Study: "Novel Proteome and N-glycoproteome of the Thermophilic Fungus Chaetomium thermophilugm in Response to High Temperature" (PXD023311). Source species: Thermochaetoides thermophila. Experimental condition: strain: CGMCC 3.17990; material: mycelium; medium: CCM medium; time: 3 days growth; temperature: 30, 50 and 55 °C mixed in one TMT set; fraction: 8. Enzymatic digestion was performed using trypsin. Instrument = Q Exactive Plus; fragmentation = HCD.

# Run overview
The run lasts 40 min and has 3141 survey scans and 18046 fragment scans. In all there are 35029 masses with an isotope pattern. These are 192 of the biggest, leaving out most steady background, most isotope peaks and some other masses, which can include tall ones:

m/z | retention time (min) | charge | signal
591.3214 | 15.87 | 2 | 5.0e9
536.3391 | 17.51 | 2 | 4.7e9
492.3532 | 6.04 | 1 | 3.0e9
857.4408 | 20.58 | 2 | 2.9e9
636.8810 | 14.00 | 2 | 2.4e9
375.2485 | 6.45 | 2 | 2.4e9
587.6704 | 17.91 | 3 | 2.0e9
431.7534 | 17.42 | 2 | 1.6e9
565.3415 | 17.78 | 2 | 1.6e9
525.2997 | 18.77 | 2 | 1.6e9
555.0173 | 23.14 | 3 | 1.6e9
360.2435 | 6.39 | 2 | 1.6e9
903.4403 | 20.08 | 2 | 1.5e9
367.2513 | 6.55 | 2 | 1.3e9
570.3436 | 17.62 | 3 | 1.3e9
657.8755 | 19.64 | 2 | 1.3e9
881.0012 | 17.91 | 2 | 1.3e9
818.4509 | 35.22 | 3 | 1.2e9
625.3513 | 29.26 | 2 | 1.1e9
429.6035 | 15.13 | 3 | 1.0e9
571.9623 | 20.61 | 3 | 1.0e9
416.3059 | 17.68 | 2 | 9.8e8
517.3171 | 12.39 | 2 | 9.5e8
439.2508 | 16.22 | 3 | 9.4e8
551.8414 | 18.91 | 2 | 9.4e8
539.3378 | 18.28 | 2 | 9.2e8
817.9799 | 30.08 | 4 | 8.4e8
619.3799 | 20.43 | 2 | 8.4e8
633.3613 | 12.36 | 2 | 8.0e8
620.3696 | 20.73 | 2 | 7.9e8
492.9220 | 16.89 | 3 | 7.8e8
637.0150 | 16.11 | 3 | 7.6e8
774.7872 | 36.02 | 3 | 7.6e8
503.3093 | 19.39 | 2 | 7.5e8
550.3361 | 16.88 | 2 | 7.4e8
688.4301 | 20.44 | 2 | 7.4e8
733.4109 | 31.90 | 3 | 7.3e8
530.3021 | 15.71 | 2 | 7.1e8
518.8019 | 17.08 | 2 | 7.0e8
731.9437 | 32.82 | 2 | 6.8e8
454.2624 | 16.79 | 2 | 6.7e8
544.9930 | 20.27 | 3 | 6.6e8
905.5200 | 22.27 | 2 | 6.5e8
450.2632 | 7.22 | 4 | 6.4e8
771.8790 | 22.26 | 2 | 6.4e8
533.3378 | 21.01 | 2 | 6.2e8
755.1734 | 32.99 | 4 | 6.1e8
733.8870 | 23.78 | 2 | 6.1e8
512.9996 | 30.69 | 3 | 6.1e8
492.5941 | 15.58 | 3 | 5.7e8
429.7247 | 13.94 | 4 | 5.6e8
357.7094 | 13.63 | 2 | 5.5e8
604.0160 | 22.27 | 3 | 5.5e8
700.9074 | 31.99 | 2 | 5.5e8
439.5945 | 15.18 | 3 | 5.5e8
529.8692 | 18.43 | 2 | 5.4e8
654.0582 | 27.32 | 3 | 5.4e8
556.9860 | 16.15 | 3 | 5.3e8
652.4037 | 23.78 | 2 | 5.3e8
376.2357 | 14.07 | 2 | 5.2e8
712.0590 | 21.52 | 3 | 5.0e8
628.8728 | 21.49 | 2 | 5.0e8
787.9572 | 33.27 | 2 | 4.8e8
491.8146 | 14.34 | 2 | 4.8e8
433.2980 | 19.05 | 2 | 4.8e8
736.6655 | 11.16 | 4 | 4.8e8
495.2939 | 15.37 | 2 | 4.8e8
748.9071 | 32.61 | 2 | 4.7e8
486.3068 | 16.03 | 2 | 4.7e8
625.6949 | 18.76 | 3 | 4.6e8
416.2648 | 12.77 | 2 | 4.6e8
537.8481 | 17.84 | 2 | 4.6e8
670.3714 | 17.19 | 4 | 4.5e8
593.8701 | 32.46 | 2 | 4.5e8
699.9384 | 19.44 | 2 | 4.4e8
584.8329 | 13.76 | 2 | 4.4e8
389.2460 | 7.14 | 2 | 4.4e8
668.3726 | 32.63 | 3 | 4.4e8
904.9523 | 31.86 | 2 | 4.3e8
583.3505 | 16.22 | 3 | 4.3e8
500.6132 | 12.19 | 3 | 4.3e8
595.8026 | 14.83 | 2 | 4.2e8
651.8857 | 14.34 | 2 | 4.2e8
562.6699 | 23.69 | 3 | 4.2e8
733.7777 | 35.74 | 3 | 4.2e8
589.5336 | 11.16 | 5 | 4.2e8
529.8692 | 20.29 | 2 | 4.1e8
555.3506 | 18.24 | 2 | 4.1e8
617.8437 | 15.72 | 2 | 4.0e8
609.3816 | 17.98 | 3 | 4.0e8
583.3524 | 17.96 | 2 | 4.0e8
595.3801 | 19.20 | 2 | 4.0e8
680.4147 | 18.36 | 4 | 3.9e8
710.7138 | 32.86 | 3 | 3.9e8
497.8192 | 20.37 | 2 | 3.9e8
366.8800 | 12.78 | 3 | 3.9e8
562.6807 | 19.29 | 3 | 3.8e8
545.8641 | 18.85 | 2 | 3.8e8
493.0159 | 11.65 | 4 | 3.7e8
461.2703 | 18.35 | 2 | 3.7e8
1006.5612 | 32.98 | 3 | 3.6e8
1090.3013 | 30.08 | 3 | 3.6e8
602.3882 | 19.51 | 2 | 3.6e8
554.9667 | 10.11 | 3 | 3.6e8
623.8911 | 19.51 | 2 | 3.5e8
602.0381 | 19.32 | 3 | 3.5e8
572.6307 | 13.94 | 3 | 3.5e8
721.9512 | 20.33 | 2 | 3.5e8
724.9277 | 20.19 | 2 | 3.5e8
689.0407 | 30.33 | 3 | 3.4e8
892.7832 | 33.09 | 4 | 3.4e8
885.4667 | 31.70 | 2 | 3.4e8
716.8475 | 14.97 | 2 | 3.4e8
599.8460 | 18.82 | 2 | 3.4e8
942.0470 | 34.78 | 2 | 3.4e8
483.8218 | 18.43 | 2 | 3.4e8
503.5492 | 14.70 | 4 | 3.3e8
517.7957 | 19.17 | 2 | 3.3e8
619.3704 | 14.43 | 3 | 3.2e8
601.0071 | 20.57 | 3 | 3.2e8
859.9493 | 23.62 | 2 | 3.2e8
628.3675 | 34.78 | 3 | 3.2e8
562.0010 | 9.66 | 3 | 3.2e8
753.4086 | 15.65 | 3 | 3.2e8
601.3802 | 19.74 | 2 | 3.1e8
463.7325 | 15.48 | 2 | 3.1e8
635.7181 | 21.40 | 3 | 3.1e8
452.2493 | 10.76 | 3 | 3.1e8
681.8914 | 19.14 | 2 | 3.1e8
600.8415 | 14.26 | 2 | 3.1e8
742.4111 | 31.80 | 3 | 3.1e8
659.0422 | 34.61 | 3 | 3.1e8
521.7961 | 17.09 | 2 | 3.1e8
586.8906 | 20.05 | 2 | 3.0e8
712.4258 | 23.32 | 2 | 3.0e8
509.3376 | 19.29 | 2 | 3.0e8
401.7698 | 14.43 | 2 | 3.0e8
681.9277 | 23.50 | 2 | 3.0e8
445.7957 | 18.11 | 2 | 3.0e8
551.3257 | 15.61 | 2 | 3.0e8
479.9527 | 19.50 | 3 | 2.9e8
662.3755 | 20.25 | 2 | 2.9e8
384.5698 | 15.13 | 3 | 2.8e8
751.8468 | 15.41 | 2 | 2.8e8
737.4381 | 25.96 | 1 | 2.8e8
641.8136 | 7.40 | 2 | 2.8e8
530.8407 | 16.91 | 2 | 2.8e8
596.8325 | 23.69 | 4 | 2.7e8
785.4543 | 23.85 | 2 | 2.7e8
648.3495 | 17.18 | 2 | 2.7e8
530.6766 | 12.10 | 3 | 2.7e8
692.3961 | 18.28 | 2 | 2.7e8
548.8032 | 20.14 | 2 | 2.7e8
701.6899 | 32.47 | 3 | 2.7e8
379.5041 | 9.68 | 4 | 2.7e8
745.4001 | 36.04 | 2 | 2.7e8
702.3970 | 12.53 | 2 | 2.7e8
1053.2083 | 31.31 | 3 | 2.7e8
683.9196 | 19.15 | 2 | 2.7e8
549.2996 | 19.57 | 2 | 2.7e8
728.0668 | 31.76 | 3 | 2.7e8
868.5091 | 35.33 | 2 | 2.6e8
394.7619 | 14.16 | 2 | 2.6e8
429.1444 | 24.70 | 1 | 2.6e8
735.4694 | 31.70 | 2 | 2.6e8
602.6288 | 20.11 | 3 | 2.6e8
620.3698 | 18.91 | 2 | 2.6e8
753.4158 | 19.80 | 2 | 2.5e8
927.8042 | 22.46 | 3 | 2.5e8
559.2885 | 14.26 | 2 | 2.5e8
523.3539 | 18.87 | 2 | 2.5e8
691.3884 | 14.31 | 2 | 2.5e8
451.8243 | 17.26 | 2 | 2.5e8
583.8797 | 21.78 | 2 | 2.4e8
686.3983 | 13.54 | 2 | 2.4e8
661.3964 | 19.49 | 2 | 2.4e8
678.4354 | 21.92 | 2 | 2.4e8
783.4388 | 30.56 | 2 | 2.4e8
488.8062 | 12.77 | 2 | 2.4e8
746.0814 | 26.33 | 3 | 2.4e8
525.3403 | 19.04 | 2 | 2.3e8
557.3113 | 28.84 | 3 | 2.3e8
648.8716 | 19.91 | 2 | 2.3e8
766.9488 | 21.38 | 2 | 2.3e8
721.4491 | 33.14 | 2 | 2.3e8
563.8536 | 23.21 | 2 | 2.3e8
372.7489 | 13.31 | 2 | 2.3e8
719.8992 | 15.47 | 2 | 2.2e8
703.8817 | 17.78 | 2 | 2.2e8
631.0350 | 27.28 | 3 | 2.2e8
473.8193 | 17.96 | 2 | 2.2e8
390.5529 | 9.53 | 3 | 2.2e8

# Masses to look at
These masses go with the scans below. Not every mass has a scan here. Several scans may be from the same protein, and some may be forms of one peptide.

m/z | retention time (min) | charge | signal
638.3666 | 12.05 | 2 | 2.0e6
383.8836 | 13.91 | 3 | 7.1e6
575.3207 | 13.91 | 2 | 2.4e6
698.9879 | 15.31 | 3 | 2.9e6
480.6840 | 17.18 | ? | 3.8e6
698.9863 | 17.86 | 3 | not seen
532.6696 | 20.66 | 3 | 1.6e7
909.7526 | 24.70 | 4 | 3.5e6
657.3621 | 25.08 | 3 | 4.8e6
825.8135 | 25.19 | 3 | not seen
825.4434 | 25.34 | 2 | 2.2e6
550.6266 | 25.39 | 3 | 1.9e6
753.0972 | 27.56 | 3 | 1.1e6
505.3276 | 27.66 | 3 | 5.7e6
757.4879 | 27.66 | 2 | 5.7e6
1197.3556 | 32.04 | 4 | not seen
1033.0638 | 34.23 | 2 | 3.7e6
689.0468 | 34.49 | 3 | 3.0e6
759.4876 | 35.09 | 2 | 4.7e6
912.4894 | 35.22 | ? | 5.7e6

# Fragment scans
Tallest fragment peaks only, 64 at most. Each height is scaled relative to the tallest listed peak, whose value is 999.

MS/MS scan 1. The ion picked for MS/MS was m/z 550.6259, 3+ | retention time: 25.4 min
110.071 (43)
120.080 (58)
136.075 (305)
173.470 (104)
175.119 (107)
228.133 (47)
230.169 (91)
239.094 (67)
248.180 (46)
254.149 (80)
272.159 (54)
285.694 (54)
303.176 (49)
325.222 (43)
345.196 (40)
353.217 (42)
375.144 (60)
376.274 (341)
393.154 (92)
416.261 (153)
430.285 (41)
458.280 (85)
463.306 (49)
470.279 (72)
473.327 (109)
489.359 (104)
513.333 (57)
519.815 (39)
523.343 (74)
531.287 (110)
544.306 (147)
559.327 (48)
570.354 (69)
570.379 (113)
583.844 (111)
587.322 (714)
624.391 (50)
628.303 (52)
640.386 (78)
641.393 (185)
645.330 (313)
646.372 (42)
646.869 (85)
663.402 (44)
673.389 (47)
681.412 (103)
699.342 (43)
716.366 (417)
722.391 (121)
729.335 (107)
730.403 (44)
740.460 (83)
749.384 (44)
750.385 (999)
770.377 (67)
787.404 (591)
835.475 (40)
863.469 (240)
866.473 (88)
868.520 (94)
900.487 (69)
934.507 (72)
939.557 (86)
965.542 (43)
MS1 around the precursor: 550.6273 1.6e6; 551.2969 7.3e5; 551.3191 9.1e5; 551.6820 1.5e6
Rank 1: [TMT6plex]-DLEYLAANDLQR [99%]
Source protein: Coatomer subunit alpha (CTHT_0049000, G0SB59, Chaetomium thermophilum)
Matched peaks: 750.385 b4 | 587.322 b3 | 787.404 y7 | 716.366 y6 | 645.330 y5 | 136.075 Imm-Y | 863.469 b5 | 416.261 y3 | 722.391 a4 | 531.287 y4 | 175.119 y1 | 230.169 intact tag | 458.280 b2 | 934.507 b6 | 900.487 y8 | 770.377 y7-NH3 | 628.303 y5-NH3 | 303.176 y2 | 559.327 a3 | 699.342 y6-NH3 | 430.285 a2 | 835.475 a5 | 345.196 b1

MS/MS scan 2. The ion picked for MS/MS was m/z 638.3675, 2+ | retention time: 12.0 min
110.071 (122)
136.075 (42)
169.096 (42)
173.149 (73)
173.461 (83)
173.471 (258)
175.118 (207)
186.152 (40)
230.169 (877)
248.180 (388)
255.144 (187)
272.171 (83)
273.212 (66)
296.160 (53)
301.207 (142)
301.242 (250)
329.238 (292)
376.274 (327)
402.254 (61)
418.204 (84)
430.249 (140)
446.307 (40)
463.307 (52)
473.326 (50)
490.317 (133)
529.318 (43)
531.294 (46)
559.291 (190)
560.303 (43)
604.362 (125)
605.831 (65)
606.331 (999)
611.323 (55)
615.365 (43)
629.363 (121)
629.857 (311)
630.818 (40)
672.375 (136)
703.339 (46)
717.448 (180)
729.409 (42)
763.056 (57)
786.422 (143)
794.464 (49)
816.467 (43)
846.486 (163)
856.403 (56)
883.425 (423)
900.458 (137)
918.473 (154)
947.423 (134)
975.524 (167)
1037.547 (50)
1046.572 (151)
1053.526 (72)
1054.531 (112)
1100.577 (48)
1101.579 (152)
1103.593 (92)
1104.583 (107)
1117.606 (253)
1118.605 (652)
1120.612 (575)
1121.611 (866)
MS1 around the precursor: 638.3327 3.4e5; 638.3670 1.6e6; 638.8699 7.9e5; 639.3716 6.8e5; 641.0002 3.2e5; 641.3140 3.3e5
Rank 1: [TMT6plex]-AEELNNK[TMT6plex] [99%]
Source protein: peptidylprolyl isomerase (CTHT_0005290, G0RY38, Chaetomium thermophilum)
Matched peaks: 230.169 intact tag | 883.425 b6-NH3 | 376.274 y1 | 629.857 precursor-NH3²⁺ | 559.291 b3 | 717.448 y4 | 975.524 y6 | 846.486 y5 | 786.422 b5 | 301.207 b1 | 430.249 b2 | 900.458 b6 | 672.375 b4 | 490.317 y2 | 604.362 y3 | 629.363 precursor-H2O²⁺ | 273.212 a1 | 402.254 a2 | 531.294 a3

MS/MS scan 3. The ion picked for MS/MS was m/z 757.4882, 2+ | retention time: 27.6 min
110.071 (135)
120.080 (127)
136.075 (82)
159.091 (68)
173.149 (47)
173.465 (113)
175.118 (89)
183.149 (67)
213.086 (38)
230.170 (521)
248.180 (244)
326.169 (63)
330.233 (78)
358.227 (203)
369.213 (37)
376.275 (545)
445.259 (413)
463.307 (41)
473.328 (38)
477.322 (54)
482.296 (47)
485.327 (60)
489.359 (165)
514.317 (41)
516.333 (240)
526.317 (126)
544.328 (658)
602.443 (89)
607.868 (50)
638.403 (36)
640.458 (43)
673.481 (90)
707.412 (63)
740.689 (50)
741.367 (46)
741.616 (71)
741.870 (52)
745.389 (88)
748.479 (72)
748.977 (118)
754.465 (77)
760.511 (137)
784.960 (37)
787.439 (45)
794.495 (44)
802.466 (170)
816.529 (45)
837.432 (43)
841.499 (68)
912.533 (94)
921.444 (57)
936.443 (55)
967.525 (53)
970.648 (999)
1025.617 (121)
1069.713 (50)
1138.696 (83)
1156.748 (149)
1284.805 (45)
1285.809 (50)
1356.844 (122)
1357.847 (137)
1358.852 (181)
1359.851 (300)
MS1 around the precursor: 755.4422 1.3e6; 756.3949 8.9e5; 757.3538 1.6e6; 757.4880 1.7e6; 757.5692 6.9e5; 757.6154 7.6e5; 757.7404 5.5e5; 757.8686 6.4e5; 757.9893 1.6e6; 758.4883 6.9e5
Rank 1: [TMT6plex]-QSVPLSALIK[TMT6plex] [99%]
Source protein: Uncharacterized protein (CTHT_0026870, G0S6U1, Chaetomium thermophilum)
Matched peaks: 970.648 y7 | 544.328 b3 | 376.275 y1 | 230.170 intact tag | 445.259 b2 | 516.333 a3 | 358.227 b1 | 489.359 y2 | 1156.748 y9 | 760.511 y5 | 526.317 b3-H2O | 1025.617 b8 | 748.977 precursor-NH3²⁺ | 912.533 b7 | 673.481 y4 | 602.443 y3 | 1138.696 b9 | 330.233 a1 | 754.465 b5 | 748.479 precursor-H2O²⁺ | 841.499 b6 | 1069.713 y8 | 482.296 int. PLSAL | 369.213 int. PLSA

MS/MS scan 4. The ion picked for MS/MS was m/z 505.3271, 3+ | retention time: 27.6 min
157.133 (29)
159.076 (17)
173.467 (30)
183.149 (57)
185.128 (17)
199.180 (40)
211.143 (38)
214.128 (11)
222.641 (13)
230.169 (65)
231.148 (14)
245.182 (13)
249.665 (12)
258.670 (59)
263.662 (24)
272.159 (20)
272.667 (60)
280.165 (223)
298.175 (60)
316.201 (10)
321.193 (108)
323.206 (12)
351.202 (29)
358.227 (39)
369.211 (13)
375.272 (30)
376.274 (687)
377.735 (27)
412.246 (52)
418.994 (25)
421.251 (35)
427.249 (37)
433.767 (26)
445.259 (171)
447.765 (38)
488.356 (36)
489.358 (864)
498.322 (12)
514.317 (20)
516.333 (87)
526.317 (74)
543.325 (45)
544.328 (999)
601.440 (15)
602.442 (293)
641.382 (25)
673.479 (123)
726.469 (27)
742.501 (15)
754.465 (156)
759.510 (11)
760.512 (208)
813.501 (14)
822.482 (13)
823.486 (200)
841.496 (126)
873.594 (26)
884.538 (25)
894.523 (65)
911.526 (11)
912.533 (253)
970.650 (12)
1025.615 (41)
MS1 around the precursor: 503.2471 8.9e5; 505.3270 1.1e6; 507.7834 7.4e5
The same neutral mass as scan 3, at another charge and at about the same time. Recurring here: scan 3's b7, b8, y1, y2, y3, y4, y5 and y7.
Rank 1: [TMT6plex]-QSVPLSALIK[TMT6plex] [99%]
Source protein: Uncharacterized protein (CTHT_0026870, G0S6U1, Chaetomium thermophilum)
Matched peaks: 544.328 b3 | 489.358 y2 | 376.274 y1 | 602.442 y3 | 912.533 b7 | 280.165 int. PLS-H2O | 760.512 y5 | 823.486 b6-H2O | 445.259 b2 | 754.465 b5 | 841.496 b6 | 673.479 y4 | 516.333 a3 | 526.317 b3-H2O | 894.523 b7-H2O | 230.169 intact tag | 298.175 int. PLS | 183.149 int. PL-CO | 1025.615 b8 | 358.227 b1 | 211.143 int. PL | 427.249 b2-H2O | 157.133 int. AL-CO | 726.469 a5 | 873.594 y6 | 641.382 b4 | 884.538 a7 | 272.159 int. LSA | 159.076 int. SA | 185.128 int. AL | 742.501 y5-H2O | 813.501 a6 | 245.182 y2²⁺ | 369.211 int. PLSA | 970.650 y7

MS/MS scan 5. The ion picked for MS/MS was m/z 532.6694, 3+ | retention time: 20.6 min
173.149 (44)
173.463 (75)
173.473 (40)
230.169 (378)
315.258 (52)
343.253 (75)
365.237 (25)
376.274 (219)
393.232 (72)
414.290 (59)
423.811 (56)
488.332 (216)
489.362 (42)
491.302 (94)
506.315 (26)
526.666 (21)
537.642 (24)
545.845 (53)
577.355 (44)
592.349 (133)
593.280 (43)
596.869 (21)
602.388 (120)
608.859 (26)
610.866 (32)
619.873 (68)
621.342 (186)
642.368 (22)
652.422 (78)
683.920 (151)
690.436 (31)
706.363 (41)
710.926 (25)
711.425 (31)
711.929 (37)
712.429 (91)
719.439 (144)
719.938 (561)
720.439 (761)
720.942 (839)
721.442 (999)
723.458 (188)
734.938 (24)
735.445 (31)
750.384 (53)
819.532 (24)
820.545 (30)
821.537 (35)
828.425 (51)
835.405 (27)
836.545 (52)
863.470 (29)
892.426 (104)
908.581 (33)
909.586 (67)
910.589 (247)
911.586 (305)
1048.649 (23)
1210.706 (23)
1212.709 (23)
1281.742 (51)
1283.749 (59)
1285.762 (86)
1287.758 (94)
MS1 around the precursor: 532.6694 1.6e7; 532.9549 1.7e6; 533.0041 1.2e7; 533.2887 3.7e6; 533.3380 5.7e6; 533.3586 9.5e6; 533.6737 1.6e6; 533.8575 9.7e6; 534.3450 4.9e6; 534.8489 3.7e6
Rank 1: [TMT6plex]-YLDELK[TMT6plex]K[TMT6plex] [90%]
Source protein: Ribosome recycling factor domain-containing protein (CTHT_0057350, G0SCI5, Chaetomium thermophilum)
Matched peaks: 230.169 intact tag | 376.274 y1 | 488.332 y4²⁺ | 621.342 b3 | 602.388 y6²⁺ | 393.232 b1 | 423.811 y3²⁺ | 545.845 y5²⁺ | 750.384 b4 | 610.866 b6²⁺ | 863.470 b5 | 506.315 b2 | 365.237 a1 | 526.666 precursor-H2O³⁺
Apparently also in the isolation window: [TMT6plex]-M[Oxidation]ESLEGLTDK[TMT6plex], charge 3, m/z 532.95; its peaks: 491.302 y2 | 592.349 y3 | 593.280 b3 | 706.363 b4 | 835.405 b5 | 892.426 b6

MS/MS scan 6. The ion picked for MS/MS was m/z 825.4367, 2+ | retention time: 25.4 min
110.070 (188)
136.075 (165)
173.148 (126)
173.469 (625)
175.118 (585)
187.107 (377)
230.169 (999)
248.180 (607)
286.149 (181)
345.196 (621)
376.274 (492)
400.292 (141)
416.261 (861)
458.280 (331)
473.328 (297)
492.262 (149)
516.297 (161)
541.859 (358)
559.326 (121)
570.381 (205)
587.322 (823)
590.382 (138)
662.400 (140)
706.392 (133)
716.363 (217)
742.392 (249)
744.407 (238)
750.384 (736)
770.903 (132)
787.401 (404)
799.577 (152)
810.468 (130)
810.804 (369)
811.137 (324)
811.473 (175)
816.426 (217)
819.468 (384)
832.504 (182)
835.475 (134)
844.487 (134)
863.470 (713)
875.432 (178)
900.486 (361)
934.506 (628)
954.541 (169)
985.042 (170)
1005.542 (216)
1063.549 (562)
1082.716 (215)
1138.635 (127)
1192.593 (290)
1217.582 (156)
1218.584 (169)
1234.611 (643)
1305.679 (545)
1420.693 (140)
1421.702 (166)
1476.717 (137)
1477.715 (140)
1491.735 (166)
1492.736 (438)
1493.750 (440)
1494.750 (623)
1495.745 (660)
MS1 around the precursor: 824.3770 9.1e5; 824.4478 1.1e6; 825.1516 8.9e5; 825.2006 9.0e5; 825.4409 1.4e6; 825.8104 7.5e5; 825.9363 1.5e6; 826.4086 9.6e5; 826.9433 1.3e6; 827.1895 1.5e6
Same neutral mass as scan 1, at another charge and at about the same time. Shared peaks include that scan's b4, b5, b6, y1, y3, y6, y7 and y8.
Rank 1: [TMT6plex]-DLEYLAANDLQR [99%]
Source protein: Coatomer subunit alpha (CTHT_0049000, G0SB59, Chaetomium thermophilum)
Matched peaks: 230.169 intact tag | 416.261 y3 | 587.322 b3 | 750.384 b4 | 863.470 b5 | 1234.611 b9 | 934.506 b6 | 345.196 b1 | 175.118 y1 | 1063.549 y9 | 1305.679 y11 | 787.401 y7 | 900.486 y8 | 458.280 b2 | 1192.593 y10 | 816.426 precursor-H2O²⁺ | 716.363 y6 | 1005.542 b7 | 286.149 y2-NH3 | 1218.584 b9-NH3 iso1 | 136.075 Imm-Y | 1217.582 b9-NH3 | 835.475 a5 | 559.326 a3

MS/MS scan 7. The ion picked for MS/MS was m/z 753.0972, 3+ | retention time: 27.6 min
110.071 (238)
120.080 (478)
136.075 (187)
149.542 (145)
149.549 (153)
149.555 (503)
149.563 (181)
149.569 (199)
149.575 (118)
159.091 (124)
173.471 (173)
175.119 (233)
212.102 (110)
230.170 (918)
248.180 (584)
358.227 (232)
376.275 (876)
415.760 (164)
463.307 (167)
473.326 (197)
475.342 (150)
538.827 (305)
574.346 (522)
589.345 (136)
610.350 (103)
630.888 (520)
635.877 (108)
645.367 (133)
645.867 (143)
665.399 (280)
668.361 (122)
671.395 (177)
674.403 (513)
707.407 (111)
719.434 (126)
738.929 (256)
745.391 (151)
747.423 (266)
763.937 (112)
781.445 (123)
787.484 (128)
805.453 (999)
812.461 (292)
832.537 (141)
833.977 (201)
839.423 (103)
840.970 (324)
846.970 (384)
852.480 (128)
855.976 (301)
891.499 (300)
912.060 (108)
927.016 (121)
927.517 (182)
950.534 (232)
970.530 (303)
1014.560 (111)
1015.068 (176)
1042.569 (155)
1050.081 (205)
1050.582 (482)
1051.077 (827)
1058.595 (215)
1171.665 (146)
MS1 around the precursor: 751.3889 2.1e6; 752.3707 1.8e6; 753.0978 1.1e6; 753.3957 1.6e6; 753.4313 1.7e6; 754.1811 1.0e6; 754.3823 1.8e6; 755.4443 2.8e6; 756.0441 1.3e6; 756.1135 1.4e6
Rank 1: [TMT6plex]-QYFIAVEK[TMT6plex]EEWK[TMT6plex] [30%]; alternatively [TMT6plex]-QFYIAVEK[TMT6plex]EEWK[TMT6plex] [30%]; alternatively something else [40%]
More than one sequence is compatible with the scan.
Matched peaks (first sequence): 230.170 intact tag | 376.275 y1 | 120.080 Imm-F | 747.423 precursor-NH3³⁺ | 738.929 y8²⁺ | 358.227 b1 | 950.534 y11²⁺ | 136.075 Imm-Y | 745.391 int. EK[TMT6plex]EE | 645.867 y6-NH3²⁺ iso1 | 589.345 y5²⁺ | 645.367 y6-NH3²⁺ | 852.480 b5 | 719.434 b8²⁺ | 159.091 Imm-W | 781.445 b4 | 668.361 b3

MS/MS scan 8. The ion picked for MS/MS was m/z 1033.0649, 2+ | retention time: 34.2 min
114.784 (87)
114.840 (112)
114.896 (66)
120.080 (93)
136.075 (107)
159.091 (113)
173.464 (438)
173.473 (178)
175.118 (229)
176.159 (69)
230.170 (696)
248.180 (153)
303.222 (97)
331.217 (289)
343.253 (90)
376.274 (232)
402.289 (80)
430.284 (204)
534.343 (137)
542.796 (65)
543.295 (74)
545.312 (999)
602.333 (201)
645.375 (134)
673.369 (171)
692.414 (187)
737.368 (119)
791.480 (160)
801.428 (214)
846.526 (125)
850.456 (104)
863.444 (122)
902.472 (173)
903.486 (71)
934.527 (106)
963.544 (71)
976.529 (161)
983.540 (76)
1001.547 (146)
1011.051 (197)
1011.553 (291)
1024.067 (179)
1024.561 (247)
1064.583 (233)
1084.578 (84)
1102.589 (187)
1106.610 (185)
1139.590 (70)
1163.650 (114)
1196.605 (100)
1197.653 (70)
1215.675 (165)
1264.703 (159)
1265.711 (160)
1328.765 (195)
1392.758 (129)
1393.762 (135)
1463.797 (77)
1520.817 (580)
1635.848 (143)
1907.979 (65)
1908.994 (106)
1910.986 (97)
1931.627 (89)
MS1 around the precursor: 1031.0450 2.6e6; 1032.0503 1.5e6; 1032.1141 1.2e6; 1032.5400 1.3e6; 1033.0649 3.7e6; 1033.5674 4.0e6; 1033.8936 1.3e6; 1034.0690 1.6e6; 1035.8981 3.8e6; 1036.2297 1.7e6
Rank 1: [TMT6plex]-TVDGAQTVTLLWQFTR [99%]
Source protein: KH RNA-binding domain-containing protein (CTHT_0029580, G0S8E3, Chaetomium thermophilum)
Matched peaks: 545.312 b3 | 230.170 intact tag | 1520.817 y13 | 331.217 b1 | 1024.561 precursor-H2O²⁺ iso1 | 1064.583 y8 | 175.118 y1 | 801.428 b6 | 430.284 b2 | 602.333 b4 | 1328.765 b11 | 1102.589 b9 | 1024.067 precursor-H2O²⁺ | 902.472 b7 | 673.369 b5 | 1215.675 b10 | 1265.711 y10 iso1 | 1264.703 y10 | 1001.547 b8 | 1635.848 y14 | 1393.762 y11 iso1 | 645.375 a5 | 1392.758 y11 | 737.368 y5 | 1163.650 y9 | 159.091 Imm-W | 850.456 y6 | 303.222 a1 | 120.080 Imm-F | 1084.578 b9-H2O | 402.289 a2 | 1463.797 y12 | 983.540 b8-H2O | 963.544 y7 | 1197.653 b10-H2O
Apparently also in the isolation window: [TMT6plex]-YQNVELYGLDTSFFSDTVVSAGTK[TMT6plex], charge 3, m/z 1033.87; its peaks: 376.274 y1 | 534.343 y3 | 692.414 y5 | 791.480 y6 | 863.444 b5 | 976.529 b6 | 1139.590 b7 | 1196.605 b8

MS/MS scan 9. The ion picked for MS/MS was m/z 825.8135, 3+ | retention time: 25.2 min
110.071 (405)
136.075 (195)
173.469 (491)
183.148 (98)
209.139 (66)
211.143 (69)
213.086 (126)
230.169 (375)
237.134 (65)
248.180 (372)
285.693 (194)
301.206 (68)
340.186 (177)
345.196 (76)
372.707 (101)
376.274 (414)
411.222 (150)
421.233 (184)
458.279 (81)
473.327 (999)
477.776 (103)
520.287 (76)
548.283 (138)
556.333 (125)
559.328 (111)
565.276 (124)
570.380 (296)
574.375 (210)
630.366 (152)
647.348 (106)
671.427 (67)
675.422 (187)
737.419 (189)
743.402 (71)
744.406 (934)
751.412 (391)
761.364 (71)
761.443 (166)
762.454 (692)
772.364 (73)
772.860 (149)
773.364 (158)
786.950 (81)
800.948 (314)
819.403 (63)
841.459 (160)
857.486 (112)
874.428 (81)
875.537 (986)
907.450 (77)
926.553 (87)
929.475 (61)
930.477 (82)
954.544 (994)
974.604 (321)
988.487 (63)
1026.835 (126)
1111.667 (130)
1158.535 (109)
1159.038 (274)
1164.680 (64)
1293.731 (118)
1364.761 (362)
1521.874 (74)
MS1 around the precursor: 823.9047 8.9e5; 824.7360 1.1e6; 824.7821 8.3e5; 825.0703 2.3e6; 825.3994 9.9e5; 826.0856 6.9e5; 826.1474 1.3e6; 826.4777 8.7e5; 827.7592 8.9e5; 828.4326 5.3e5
Rank 1: [TMT6plex]-DITANPLPIEAHVISTTPK[TMT6plex] [99%]
Source protein: KH RNA-binding domain-containing protein (CTHT_0029580, G0S8E3, Chaetomium thermophilum)
Matched peaks: 473.327 y2 | 954.544 b7 | 875.537 y6 | 744.406 b5 | 762.454 y5 | 376.274 y1 | 110.071 Imm-H | 751.412 b12²⁺ | 230.169 intact tag | 1364.761 b11 | 974.604 y7 | 800.948 b13²⁺ | 574.375 y3 | 675.422 y4 | 340.186 int. PIE | 761.443 y12²⁺ | 841.459 b6 | 630.366 b4 | 411.222 int. PIEA | 548.283 int. PIEAH | 1111.667 y8 | 556.333 y8²⁺ | 1293.731 b10 | 857.486 b14²⁺ | 559.328 b3 | 647.348 int. PIEAHV | 183.148 int. PL-CO | 926.553 a7 | 458.279 b2 | 345.196 b1 | 1521.874 y12 | 211.143 int. PL | 209.139 int. HV-CO | 237.134 int. HV | 1164.680 b9

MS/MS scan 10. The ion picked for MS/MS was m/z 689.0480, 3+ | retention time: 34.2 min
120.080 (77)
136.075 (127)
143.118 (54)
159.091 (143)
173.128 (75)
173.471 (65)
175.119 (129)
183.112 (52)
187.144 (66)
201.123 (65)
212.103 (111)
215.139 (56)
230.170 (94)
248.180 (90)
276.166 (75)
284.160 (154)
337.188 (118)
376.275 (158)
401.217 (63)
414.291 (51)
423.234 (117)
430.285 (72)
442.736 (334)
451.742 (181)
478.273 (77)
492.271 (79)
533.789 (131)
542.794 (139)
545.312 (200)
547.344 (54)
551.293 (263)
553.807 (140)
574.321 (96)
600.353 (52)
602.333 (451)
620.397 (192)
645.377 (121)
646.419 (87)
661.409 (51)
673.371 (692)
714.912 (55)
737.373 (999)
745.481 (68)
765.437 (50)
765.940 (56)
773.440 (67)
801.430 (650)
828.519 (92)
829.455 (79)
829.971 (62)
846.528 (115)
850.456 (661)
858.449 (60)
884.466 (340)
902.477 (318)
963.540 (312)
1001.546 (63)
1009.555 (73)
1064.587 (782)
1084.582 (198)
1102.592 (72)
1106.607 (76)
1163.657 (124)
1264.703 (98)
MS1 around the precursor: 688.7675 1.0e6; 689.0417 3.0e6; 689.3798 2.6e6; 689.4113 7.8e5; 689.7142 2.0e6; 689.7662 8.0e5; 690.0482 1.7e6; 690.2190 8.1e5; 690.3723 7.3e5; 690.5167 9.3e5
The same neutral mass as scan 8, in a different charge state and at about the same time. The peaks in common include that scan's b9, y1, y5, y6, y7, y8, y9 and y10.
Rank 1: [TMT6plex]-TVDGAQTVTLLWQFTR [99%]
Source protein: KH RNA-binding domain-containing protein (CTHT_0029580, G0S8E3, Chaetomium thermophilum)
Matched peaks: 737.373 y5 | 1064.587 y8 | 673.371 b5 | 850.456 y6 | 801.430 b6 | 602.333 b4 | 884.466 b7-H2O | 902.477 b7 | 963.540 y7 | 551.293 y4 | 545.312 b3 | 1084.582 b9-H2O | 159.091 Imm-W | 175.119 y1 | 1163.657 y9 | 645.377 a5 | 423.234 y3 | 1264.703 y10 | 230.170 intact tag | 120.080 Imm-F | 173.128 int. TV-CO | 276.166 y2 | 1102.592 b9 | 430.285 b2 | 773.440 a6 | 187.144 int. TL-CO | 201.123 int. TV | 1001.546 b8 | 215.139 int. TL | 183.112 int. TV-H2O

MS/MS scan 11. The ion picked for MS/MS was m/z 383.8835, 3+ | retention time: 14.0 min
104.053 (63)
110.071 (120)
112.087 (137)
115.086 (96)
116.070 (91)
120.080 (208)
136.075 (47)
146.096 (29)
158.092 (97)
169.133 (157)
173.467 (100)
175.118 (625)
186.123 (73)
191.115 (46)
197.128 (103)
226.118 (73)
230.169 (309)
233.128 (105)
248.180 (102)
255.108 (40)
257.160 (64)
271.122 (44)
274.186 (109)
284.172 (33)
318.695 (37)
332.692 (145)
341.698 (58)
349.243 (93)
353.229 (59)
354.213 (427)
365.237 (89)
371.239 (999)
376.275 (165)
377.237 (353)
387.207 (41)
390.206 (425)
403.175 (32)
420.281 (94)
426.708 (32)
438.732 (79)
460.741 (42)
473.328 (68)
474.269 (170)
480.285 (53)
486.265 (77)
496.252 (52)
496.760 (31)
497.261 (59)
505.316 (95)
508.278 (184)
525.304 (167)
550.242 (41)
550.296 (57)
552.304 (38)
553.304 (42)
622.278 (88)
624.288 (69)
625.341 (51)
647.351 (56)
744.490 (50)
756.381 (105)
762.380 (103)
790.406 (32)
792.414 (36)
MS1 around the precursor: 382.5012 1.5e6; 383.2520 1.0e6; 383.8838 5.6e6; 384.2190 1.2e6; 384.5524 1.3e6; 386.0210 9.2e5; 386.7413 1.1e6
Rank 1: [TMT6plex]-FMRDPVR [99%]
Source protein: ATP-dependent RNA helicase eIF4A (CTHT_0067210, G0SGQ7, Chaetomium thermophilum)
Matched peaks: 371.239 y3 | 175.118 y1 | 354.213 y3-NH3 | 390.206 b4²⁺ | 377.237 b1 | 230.169 intact tag | 120.080 Imm-F | 508.278 b2 | 169.133 int. PV-CO | 332.692 b3²⁺ | 112.087 Imm-R-NH3 | 274.186 y2 | 756.381 y6-NH3 | 197.128 int. PV | 762.380 b4-NH3 | 158.092 y1-NH3 | 349.243 a1 | 438.732 b5²⁺ | 486.265 y4 | 186.123 y3²⁺ | 257.160 y2-NH3 | 104.053 Imm-M | 353.229 y3-H2O | 647.351 b3-NH3 | 480.285 a2 | 625.341 y5-NH3 | 387.207 y6²⁺ | 403.175 int. MRD

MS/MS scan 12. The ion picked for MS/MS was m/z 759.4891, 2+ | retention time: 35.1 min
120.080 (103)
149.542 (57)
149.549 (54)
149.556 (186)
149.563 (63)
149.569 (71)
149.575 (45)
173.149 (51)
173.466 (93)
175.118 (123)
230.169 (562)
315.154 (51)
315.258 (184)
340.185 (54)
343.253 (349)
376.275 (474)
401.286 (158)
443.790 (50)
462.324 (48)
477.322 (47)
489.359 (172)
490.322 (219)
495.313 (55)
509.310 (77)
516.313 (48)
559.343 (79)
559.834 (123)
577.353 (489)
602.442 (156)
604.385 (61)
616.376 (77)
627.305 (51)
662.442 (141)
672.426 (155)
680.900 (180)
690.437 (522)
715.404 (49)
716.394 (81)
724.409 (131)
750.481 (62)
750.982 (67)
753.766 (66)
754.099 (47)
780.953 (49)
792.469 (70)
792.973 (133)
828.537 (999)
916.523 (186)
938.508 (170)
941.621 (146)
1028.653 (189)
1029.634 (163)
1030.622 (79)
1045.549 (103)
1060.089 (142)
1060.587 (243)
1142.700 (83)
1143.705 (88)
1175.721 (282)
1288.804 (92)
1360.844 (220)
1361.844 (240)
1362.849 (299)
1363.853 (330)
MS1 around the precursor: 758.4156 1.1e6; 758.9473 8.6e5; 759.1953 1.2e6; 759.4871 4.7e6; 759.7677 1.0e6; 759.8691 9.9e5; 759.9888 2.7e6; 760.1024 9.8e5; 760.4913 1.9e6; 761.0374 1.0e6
Rank 1: [TMT6plex]-LFSLPELLK[TMT6plex] [99%]
Source protein: Uncharacterized protein (CTHT_0018660, G0S2V9, Chaetomium thermophilum)
Matched peaks: 828.537 y5 | 230.169 intact tag | 690.437 b4 | 577.353 b3 | 376.275 y1 | 343.253 b1 | 1175.721 y8 | 490.322 b2 | 1028.653 y7 | 315.258 a1 | 489.359 y2 | 602.442 y3 | 672.426 b4-H2O | 941.621 y6 | 662.442 a4 | 120.080 Imm-F | 1143.705 b8 iso1 | 1142.700 b8 | 559.343 b3-H2O | 750.982 precursor-H2O²⁺ iso1 | 750.481 precursor-H2O²⁺ | 340.185 int. LPE | 462.324 a2
Apparently also in the isolation window: [TMT6plex]-LK[TMT6plex]EGMTLESLAEDLLR, charge 3, m/z 759.43; its peaks: 175.118 y1 | 401.286 y3 | 516.313 y4 | 716.394 y6 | 1045.549 y9

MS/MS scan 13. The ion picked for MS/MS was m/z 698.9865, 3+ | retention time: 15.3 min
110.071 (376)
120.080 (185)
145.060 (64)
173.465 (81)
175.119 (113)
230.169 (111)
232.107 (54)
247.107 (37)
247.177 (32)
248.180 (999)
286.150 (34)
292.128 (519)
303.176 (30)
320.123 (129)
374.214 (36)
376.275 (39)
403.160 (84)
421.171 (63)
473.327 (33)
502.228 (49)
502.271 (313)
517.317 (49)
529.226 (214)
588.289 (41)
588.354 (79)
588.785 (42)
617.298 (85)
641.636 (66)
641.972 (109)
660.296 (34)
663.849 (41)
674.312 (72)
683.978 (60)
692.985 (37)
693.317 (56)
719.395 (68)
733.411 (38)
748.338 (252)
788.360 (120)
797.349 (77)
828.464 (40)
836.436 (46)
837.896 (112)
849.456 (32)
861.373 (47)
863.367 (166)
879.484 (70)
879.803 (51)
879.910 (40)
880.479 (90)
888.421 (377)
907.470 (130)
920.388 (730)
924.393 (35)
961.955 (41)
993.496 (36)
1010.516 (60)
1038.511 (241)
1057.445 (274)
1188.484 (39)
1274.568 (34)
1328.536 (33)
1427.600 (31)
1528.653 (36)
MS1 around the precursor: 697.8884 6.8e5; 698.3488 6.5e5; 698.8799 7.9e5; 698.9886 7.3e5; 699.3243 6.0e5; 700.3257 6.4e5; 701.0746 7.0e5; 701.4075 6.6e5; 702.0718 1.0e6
Rank 1: [TMT6plex]-D[Carbamidomethyl]FTVSAMHGDMDQAQR [70%]; alternatively something else [30%]
Source protein: ATP-dependent RNA helicase eIF4A (CTHT_0067210, G0SGQ7, Chaetomium thermophilum), if the peptide is right
Matched peaks: 920.388 y8 | 110.071 Imm-H | 502.271 y4 | 1057.445 y9 | 748.338 y6 | 1038.511 b7 | 529.226 y9²⁺ | 120.080 Imm-F | 863.367 y7 | 907.470 b6 | 175.119 y1 | 230.169 intact tag | 617.298 y5 | 797.349 b12²⁺ | 674.312 b10²⁺ | 1010.516 a7 | 693.317 precursor-NH3³⁺ | 861.373 b13²⁺ | 836.436 b5 | 588.785 b8²⁺ iso1 | 588.289 b8²⁺ | 1188.484 y10 | 692.985 precursor-H2O³⁺ | 1528.653 y14-H2O | 374.214 y3 | 286.150 y2-NH3 | 1328.536 y12-H2O | 1427.600 y13-H2O | 303.176 y2

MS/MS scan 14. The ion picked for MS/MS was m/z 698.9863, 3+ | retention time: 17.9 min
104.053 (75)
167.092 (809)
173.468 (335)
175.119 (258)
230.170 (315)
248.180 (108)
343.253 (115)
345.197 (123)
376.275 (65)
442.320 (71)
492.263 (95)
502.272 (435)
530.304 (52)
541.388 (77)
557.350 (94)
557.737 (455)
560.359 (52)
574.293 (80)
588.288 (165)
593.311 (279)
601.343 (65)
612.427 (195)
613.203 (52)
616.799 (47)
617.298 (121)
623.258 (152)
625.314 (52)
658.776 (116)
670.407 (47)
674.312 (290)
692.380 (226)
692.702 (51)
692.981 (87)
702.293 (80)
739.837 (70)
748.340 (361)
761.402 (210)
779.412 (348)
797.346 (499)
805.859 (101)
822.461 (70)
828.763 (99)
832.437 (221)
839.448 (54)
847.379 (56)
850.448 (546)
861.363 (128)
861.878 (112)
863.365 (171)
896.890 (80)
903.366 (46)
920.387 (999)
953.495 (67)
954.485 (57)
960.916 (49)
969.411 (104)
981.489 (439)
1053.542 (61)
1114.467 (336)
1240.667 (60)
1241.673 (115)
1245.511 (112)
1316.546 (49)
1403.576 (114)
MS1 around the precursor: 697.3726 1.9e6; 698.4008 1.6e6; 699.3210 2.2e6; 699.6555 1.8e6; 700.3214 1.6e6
Rank 1: [TMT6plex]-DFTVSAMH[Carbamidomethyl]GDMDQAQR [90%]
Source protein: ATP-dependent RNA helicase eIF4A (CTHT_0067210, G0SGQ7, Chaetomium thermophilum)
Matched peaks: 920.387 y8 | 850.448 b6 | 797.346 b12²⁺ | 557.737 y9²⁺ | 981.489 b7 | 502.272 y4 | 748.340 y6 | 779.412 b5 | 1114.467 y9 | 230.170 intact tag | 674.312 b10²⁺ | 593.311 b3 | 175.119 y1 | 692.380 b4 | 832.437 b6-H2O | 761.402 b5-H2O | 863.365 y7 | 588.288 b8²⁺ | 623.258 y10²⁺ | 345.197 b1 | 617.298 y5 | 658.776 y11²⁺ | 1403.576 y12 | 1245.511 y10 | 492.263 b2 | 692.981 precursor-H2O³⁺ | 702.293 y12²⁺ | 896.890 b14²⁺ | 104.053 Imm-M | 739.837 b11²⁺ | 953.495 a7 | 1316.546 y11 | 960.916 b15²⁺ | 616.799 b9²⁺ | 903.366 y8-NH3

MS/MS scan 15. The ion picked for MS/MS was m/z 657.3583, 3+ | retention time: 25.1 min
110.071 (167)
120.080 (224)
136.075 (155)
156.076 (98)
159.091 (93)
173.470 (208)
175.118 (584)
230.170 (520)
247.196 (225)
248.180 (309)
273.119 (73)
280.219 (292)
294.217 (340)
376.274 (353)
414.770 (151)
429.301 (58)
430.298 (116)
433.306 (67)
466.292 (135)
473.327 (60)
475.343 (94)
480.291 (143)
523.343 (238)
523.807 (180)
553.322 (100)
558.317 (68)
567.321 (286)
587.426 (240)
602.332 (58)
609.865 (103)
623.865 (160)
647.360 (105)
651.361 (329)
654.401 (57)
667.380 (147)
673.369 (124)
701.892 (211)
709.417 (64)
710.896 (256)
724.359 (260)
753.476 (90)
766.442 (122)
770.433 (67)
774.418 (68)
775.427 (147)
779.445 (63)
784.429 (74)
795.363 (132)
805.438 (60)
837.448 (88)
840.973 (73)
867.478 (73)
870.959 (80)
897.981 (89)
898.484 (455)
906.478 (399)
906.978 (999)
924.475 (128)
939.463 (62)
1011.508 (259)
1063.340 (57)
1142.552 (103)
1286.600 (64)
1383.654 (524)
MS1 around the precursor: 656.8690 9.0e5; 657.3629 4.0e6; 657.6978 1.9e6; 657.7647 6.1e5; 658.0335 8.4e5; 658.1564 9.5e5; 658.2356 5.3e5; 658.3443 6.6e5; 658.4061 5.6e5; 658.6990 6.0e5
Rank 1: [TMT6plex]-K[TMT6plex]PGSMSSISSFLDR [90%]
Source protein: KH RNA-binding domain-containing protein (CTHT_0029580, G0S8E3, Chaetomium thermophilum)
Matched peaks: 175.118 y1 | 1383.654 y13 | 230.170 intact tag | 898.484 b13²⁺ | 294.217 b1²⁺ | 651.361 precursor-H2O³⁺ | 567.321 b7²⁺ | 724.359 y6 | 1011.508 y9 | 710.896 b10²⁺ | 587.426 b1 | 120.080 Imm-F | 701.892 b10-H2O²⁺ | 523.807 b6²⁺ | 623.865 b8²⁺ | 414.770 b4²⁺ | 667.380 b9²⁺ | 775.427 b11-H2O²⁺ | 480.291 b5²⁺ | 924.475 y8 | 1142.552 y10 | 837.448 y7 | 784.429 b11²⁺ | 840.973 b12²⁺ | 273.119 y2-NH3 | 558.317 b7-H2O²⁺ | 1286.600 y12

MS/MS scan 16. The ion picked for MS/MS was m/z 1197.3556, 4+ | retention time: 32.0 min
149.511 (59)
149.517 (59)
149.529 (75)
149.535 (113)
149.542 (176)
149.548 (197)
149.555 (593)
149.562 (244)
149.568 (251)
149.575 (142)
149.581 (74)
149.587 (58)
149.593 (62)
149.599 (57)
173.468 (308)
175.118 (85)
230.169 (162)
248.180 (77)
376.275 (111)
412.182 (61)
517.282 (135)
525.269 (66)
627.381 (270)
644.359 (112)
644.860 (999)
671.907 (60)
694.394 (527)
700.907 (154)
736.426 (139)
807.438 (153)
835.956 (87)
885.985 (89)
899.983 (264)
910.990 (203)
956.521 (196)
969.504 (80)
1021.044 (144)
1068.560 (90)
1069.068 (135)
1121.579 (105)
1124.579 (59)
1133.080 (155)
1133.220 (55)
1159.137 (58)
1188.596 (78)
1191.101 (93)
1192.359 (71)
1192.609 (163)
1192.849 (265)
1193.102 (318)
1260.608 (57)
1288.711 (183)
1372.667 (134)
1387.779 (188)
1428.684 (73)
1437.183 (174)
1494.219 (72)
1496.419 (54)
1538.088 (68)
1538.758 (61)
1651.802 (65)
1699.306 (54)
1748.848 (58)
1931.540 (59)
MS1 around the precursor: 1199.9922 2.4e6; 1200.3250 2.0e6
Rank 1: [TMT6plex]-ATDK[TMT6plex]GLEDVPEGQIESNYDETVDSFDEMNLK[TMT6plex]PELLR with an M+2 precursor [90%]
Source protein: ATP-dependent RNA helicase eIF4A (CTHT_0067210, G0SGQ7, Chaetomium thermophilum)
Matched peaks: 644.860 b8²⁺ | 694.394 b9²⁺ | 627.381 y5 | 899.983 b13²⁺ | 910.990 y13²⁺ | 956.521 b14²⁺ | 1387.779 b9 | 1288.711 b8 | 1437.183 y22²⁺ | 1192.609 precursor-NH3⁴⁺ | 230.169 intact tag | 1133.080 y17²⁺ | 807.438 b11²⁺ | 1021.044 b15²⁺ | 736.426 y10²⁺ | 1069.068 y16²⁺ iso1 | 517.282 b3 | 1372.667 y21²⁺ | 1121.579 b17²⁺ | 1068.560 y16²⁺ | 835.956 b12²⁺ | 175.118 y1 | 1428.684 y22-NH3²⁺ | 1192.359 precursor-H2O⁴⁺ | 525.269 int. PEGQI | 412.182 int. PEGQ | 671.907 y9²⁺ | 1124.579 y17-NH3²⁺ | 1748.848 y28²⁺ | 1133.220 y27³⁺ | 1699.306 y27²⁺

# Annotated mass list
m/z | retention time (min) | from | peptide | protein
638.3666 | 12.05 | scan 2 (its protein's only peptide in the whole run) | [TMT6plex]-AEELNNK[TMT6plex] | peptidylprolyl isomerase (G0RY38) (rests on one peptide)
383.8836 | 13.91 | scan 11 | [TMT6plex]-FMRDPVR | ATP-dependent RNA helicase eIF4A (G0SGQ7)
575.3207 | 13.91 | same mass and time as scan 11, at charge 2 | [TMT6plex]-FMRDPVR | ATP-dependent RNA helicase eIF4A (G0SGQ7)
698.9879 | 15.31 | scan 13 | [TMT6plex]-D[Carbamidomethyl]FTVSAMHGDMDQAQR (uncertain) | ATP-dependent RNA helicase eIF4A (G0SGQ7), if the peptide is right
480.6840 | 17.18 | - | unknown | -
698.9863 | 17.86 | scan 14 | [TMT6plex]-DFTVSAMH[Carbamidomethyl]GDMDQAQR | ATP-dependent RNA helicase eIF4A (G0SGQ7)
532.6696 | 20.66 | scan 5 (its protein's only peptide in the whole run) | [TMT6plex]-YLDELK[TMT6plex]K[TMT6plex] | Ribosome recycling factor domain-containing protein (G0SCI5) (rests on one peptide)
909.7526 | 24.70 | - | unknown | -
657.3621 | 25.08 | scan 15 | [TMT6plex]-K[TMT6plex]PGSMSSISSFLDR | KH RNA-binding domain-containing protein (G0S8E3)
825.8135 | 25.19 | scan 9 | [TMT6plex]-DITANPLPIEAHVISTTPK[TMT6plex] | KH RNA-binding domain-containing protein (G0S8E3)
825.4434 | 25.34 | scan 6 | [TMT6plex]-DLEYLAANDLQR | Coatomer subunit alpha (G0SB59)
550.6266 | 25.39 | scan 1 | [TMT6plex]-DLEYLAANDLQR | Coatomer subunit alpha (G0SB59)
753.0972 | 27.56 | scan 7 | [TMT6plex]-QYFIAVEK[TMT6plex]EEWK[TMT6plex] (only a guess) | -
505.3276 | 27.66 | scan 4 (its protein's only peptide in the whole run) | [TMT6plex]-QSVPLSALIK[TMT6plex] | Uncharacterized protein (G0S6U1) (rests on one peptide)
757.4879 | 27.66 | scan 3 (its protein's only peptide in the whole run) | [TMT6plex]-QSVPLSALIK[TMT6plex] | Uncharacterized protein (G0S6U1) (rests on one peptide)
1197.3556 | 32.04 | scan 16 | [TMT6plex]-ATDK[TMT6plex]GLEDVPEGQIESNYDETVDSFDEMNLK[TMT6plex]PELLR with an M+2 precursor | ATP-dependent RNA helicase eIF4A (G0SGQ7)
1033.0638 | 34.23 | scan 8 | [TMT6plex]-TVDGAQTVTLLWQFTR | KH RNA-binding domain-containing protein (G0S8E3)
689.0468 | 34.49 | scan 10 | [TMT6plex]-TVDGAQTVTLLWQFTR | KH RNA-binding domain-containing protein (G0S8E3)
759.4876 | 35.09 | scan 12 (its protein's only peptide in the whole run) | [TMT6plex]-LFSLPELLK[TMT6plex] | Uncharacterized protein (G0S2V9) (rests on one peptide)
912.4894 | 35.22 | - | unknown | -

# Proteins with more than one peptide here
- Scans 8, 9, 10 and 15: 3 peptides of KH RNA-binding domain-containing protein (CTHT_0029580, G0S8E3, Chaetomium thermophilum). These scans cover residues 119-137, 759-774 and 859-872 of its 983 residues.
- Scans 11, 14 and 16: 3 peptides of ATP-dependent RNA helicase eIF4A (CTHT_0067210, G0SGQ7, Chaetomium thermophilum). These scans cover residues 2-37, 218-224 and 287-302 of its 397 residues. Scan 13 may belong here too.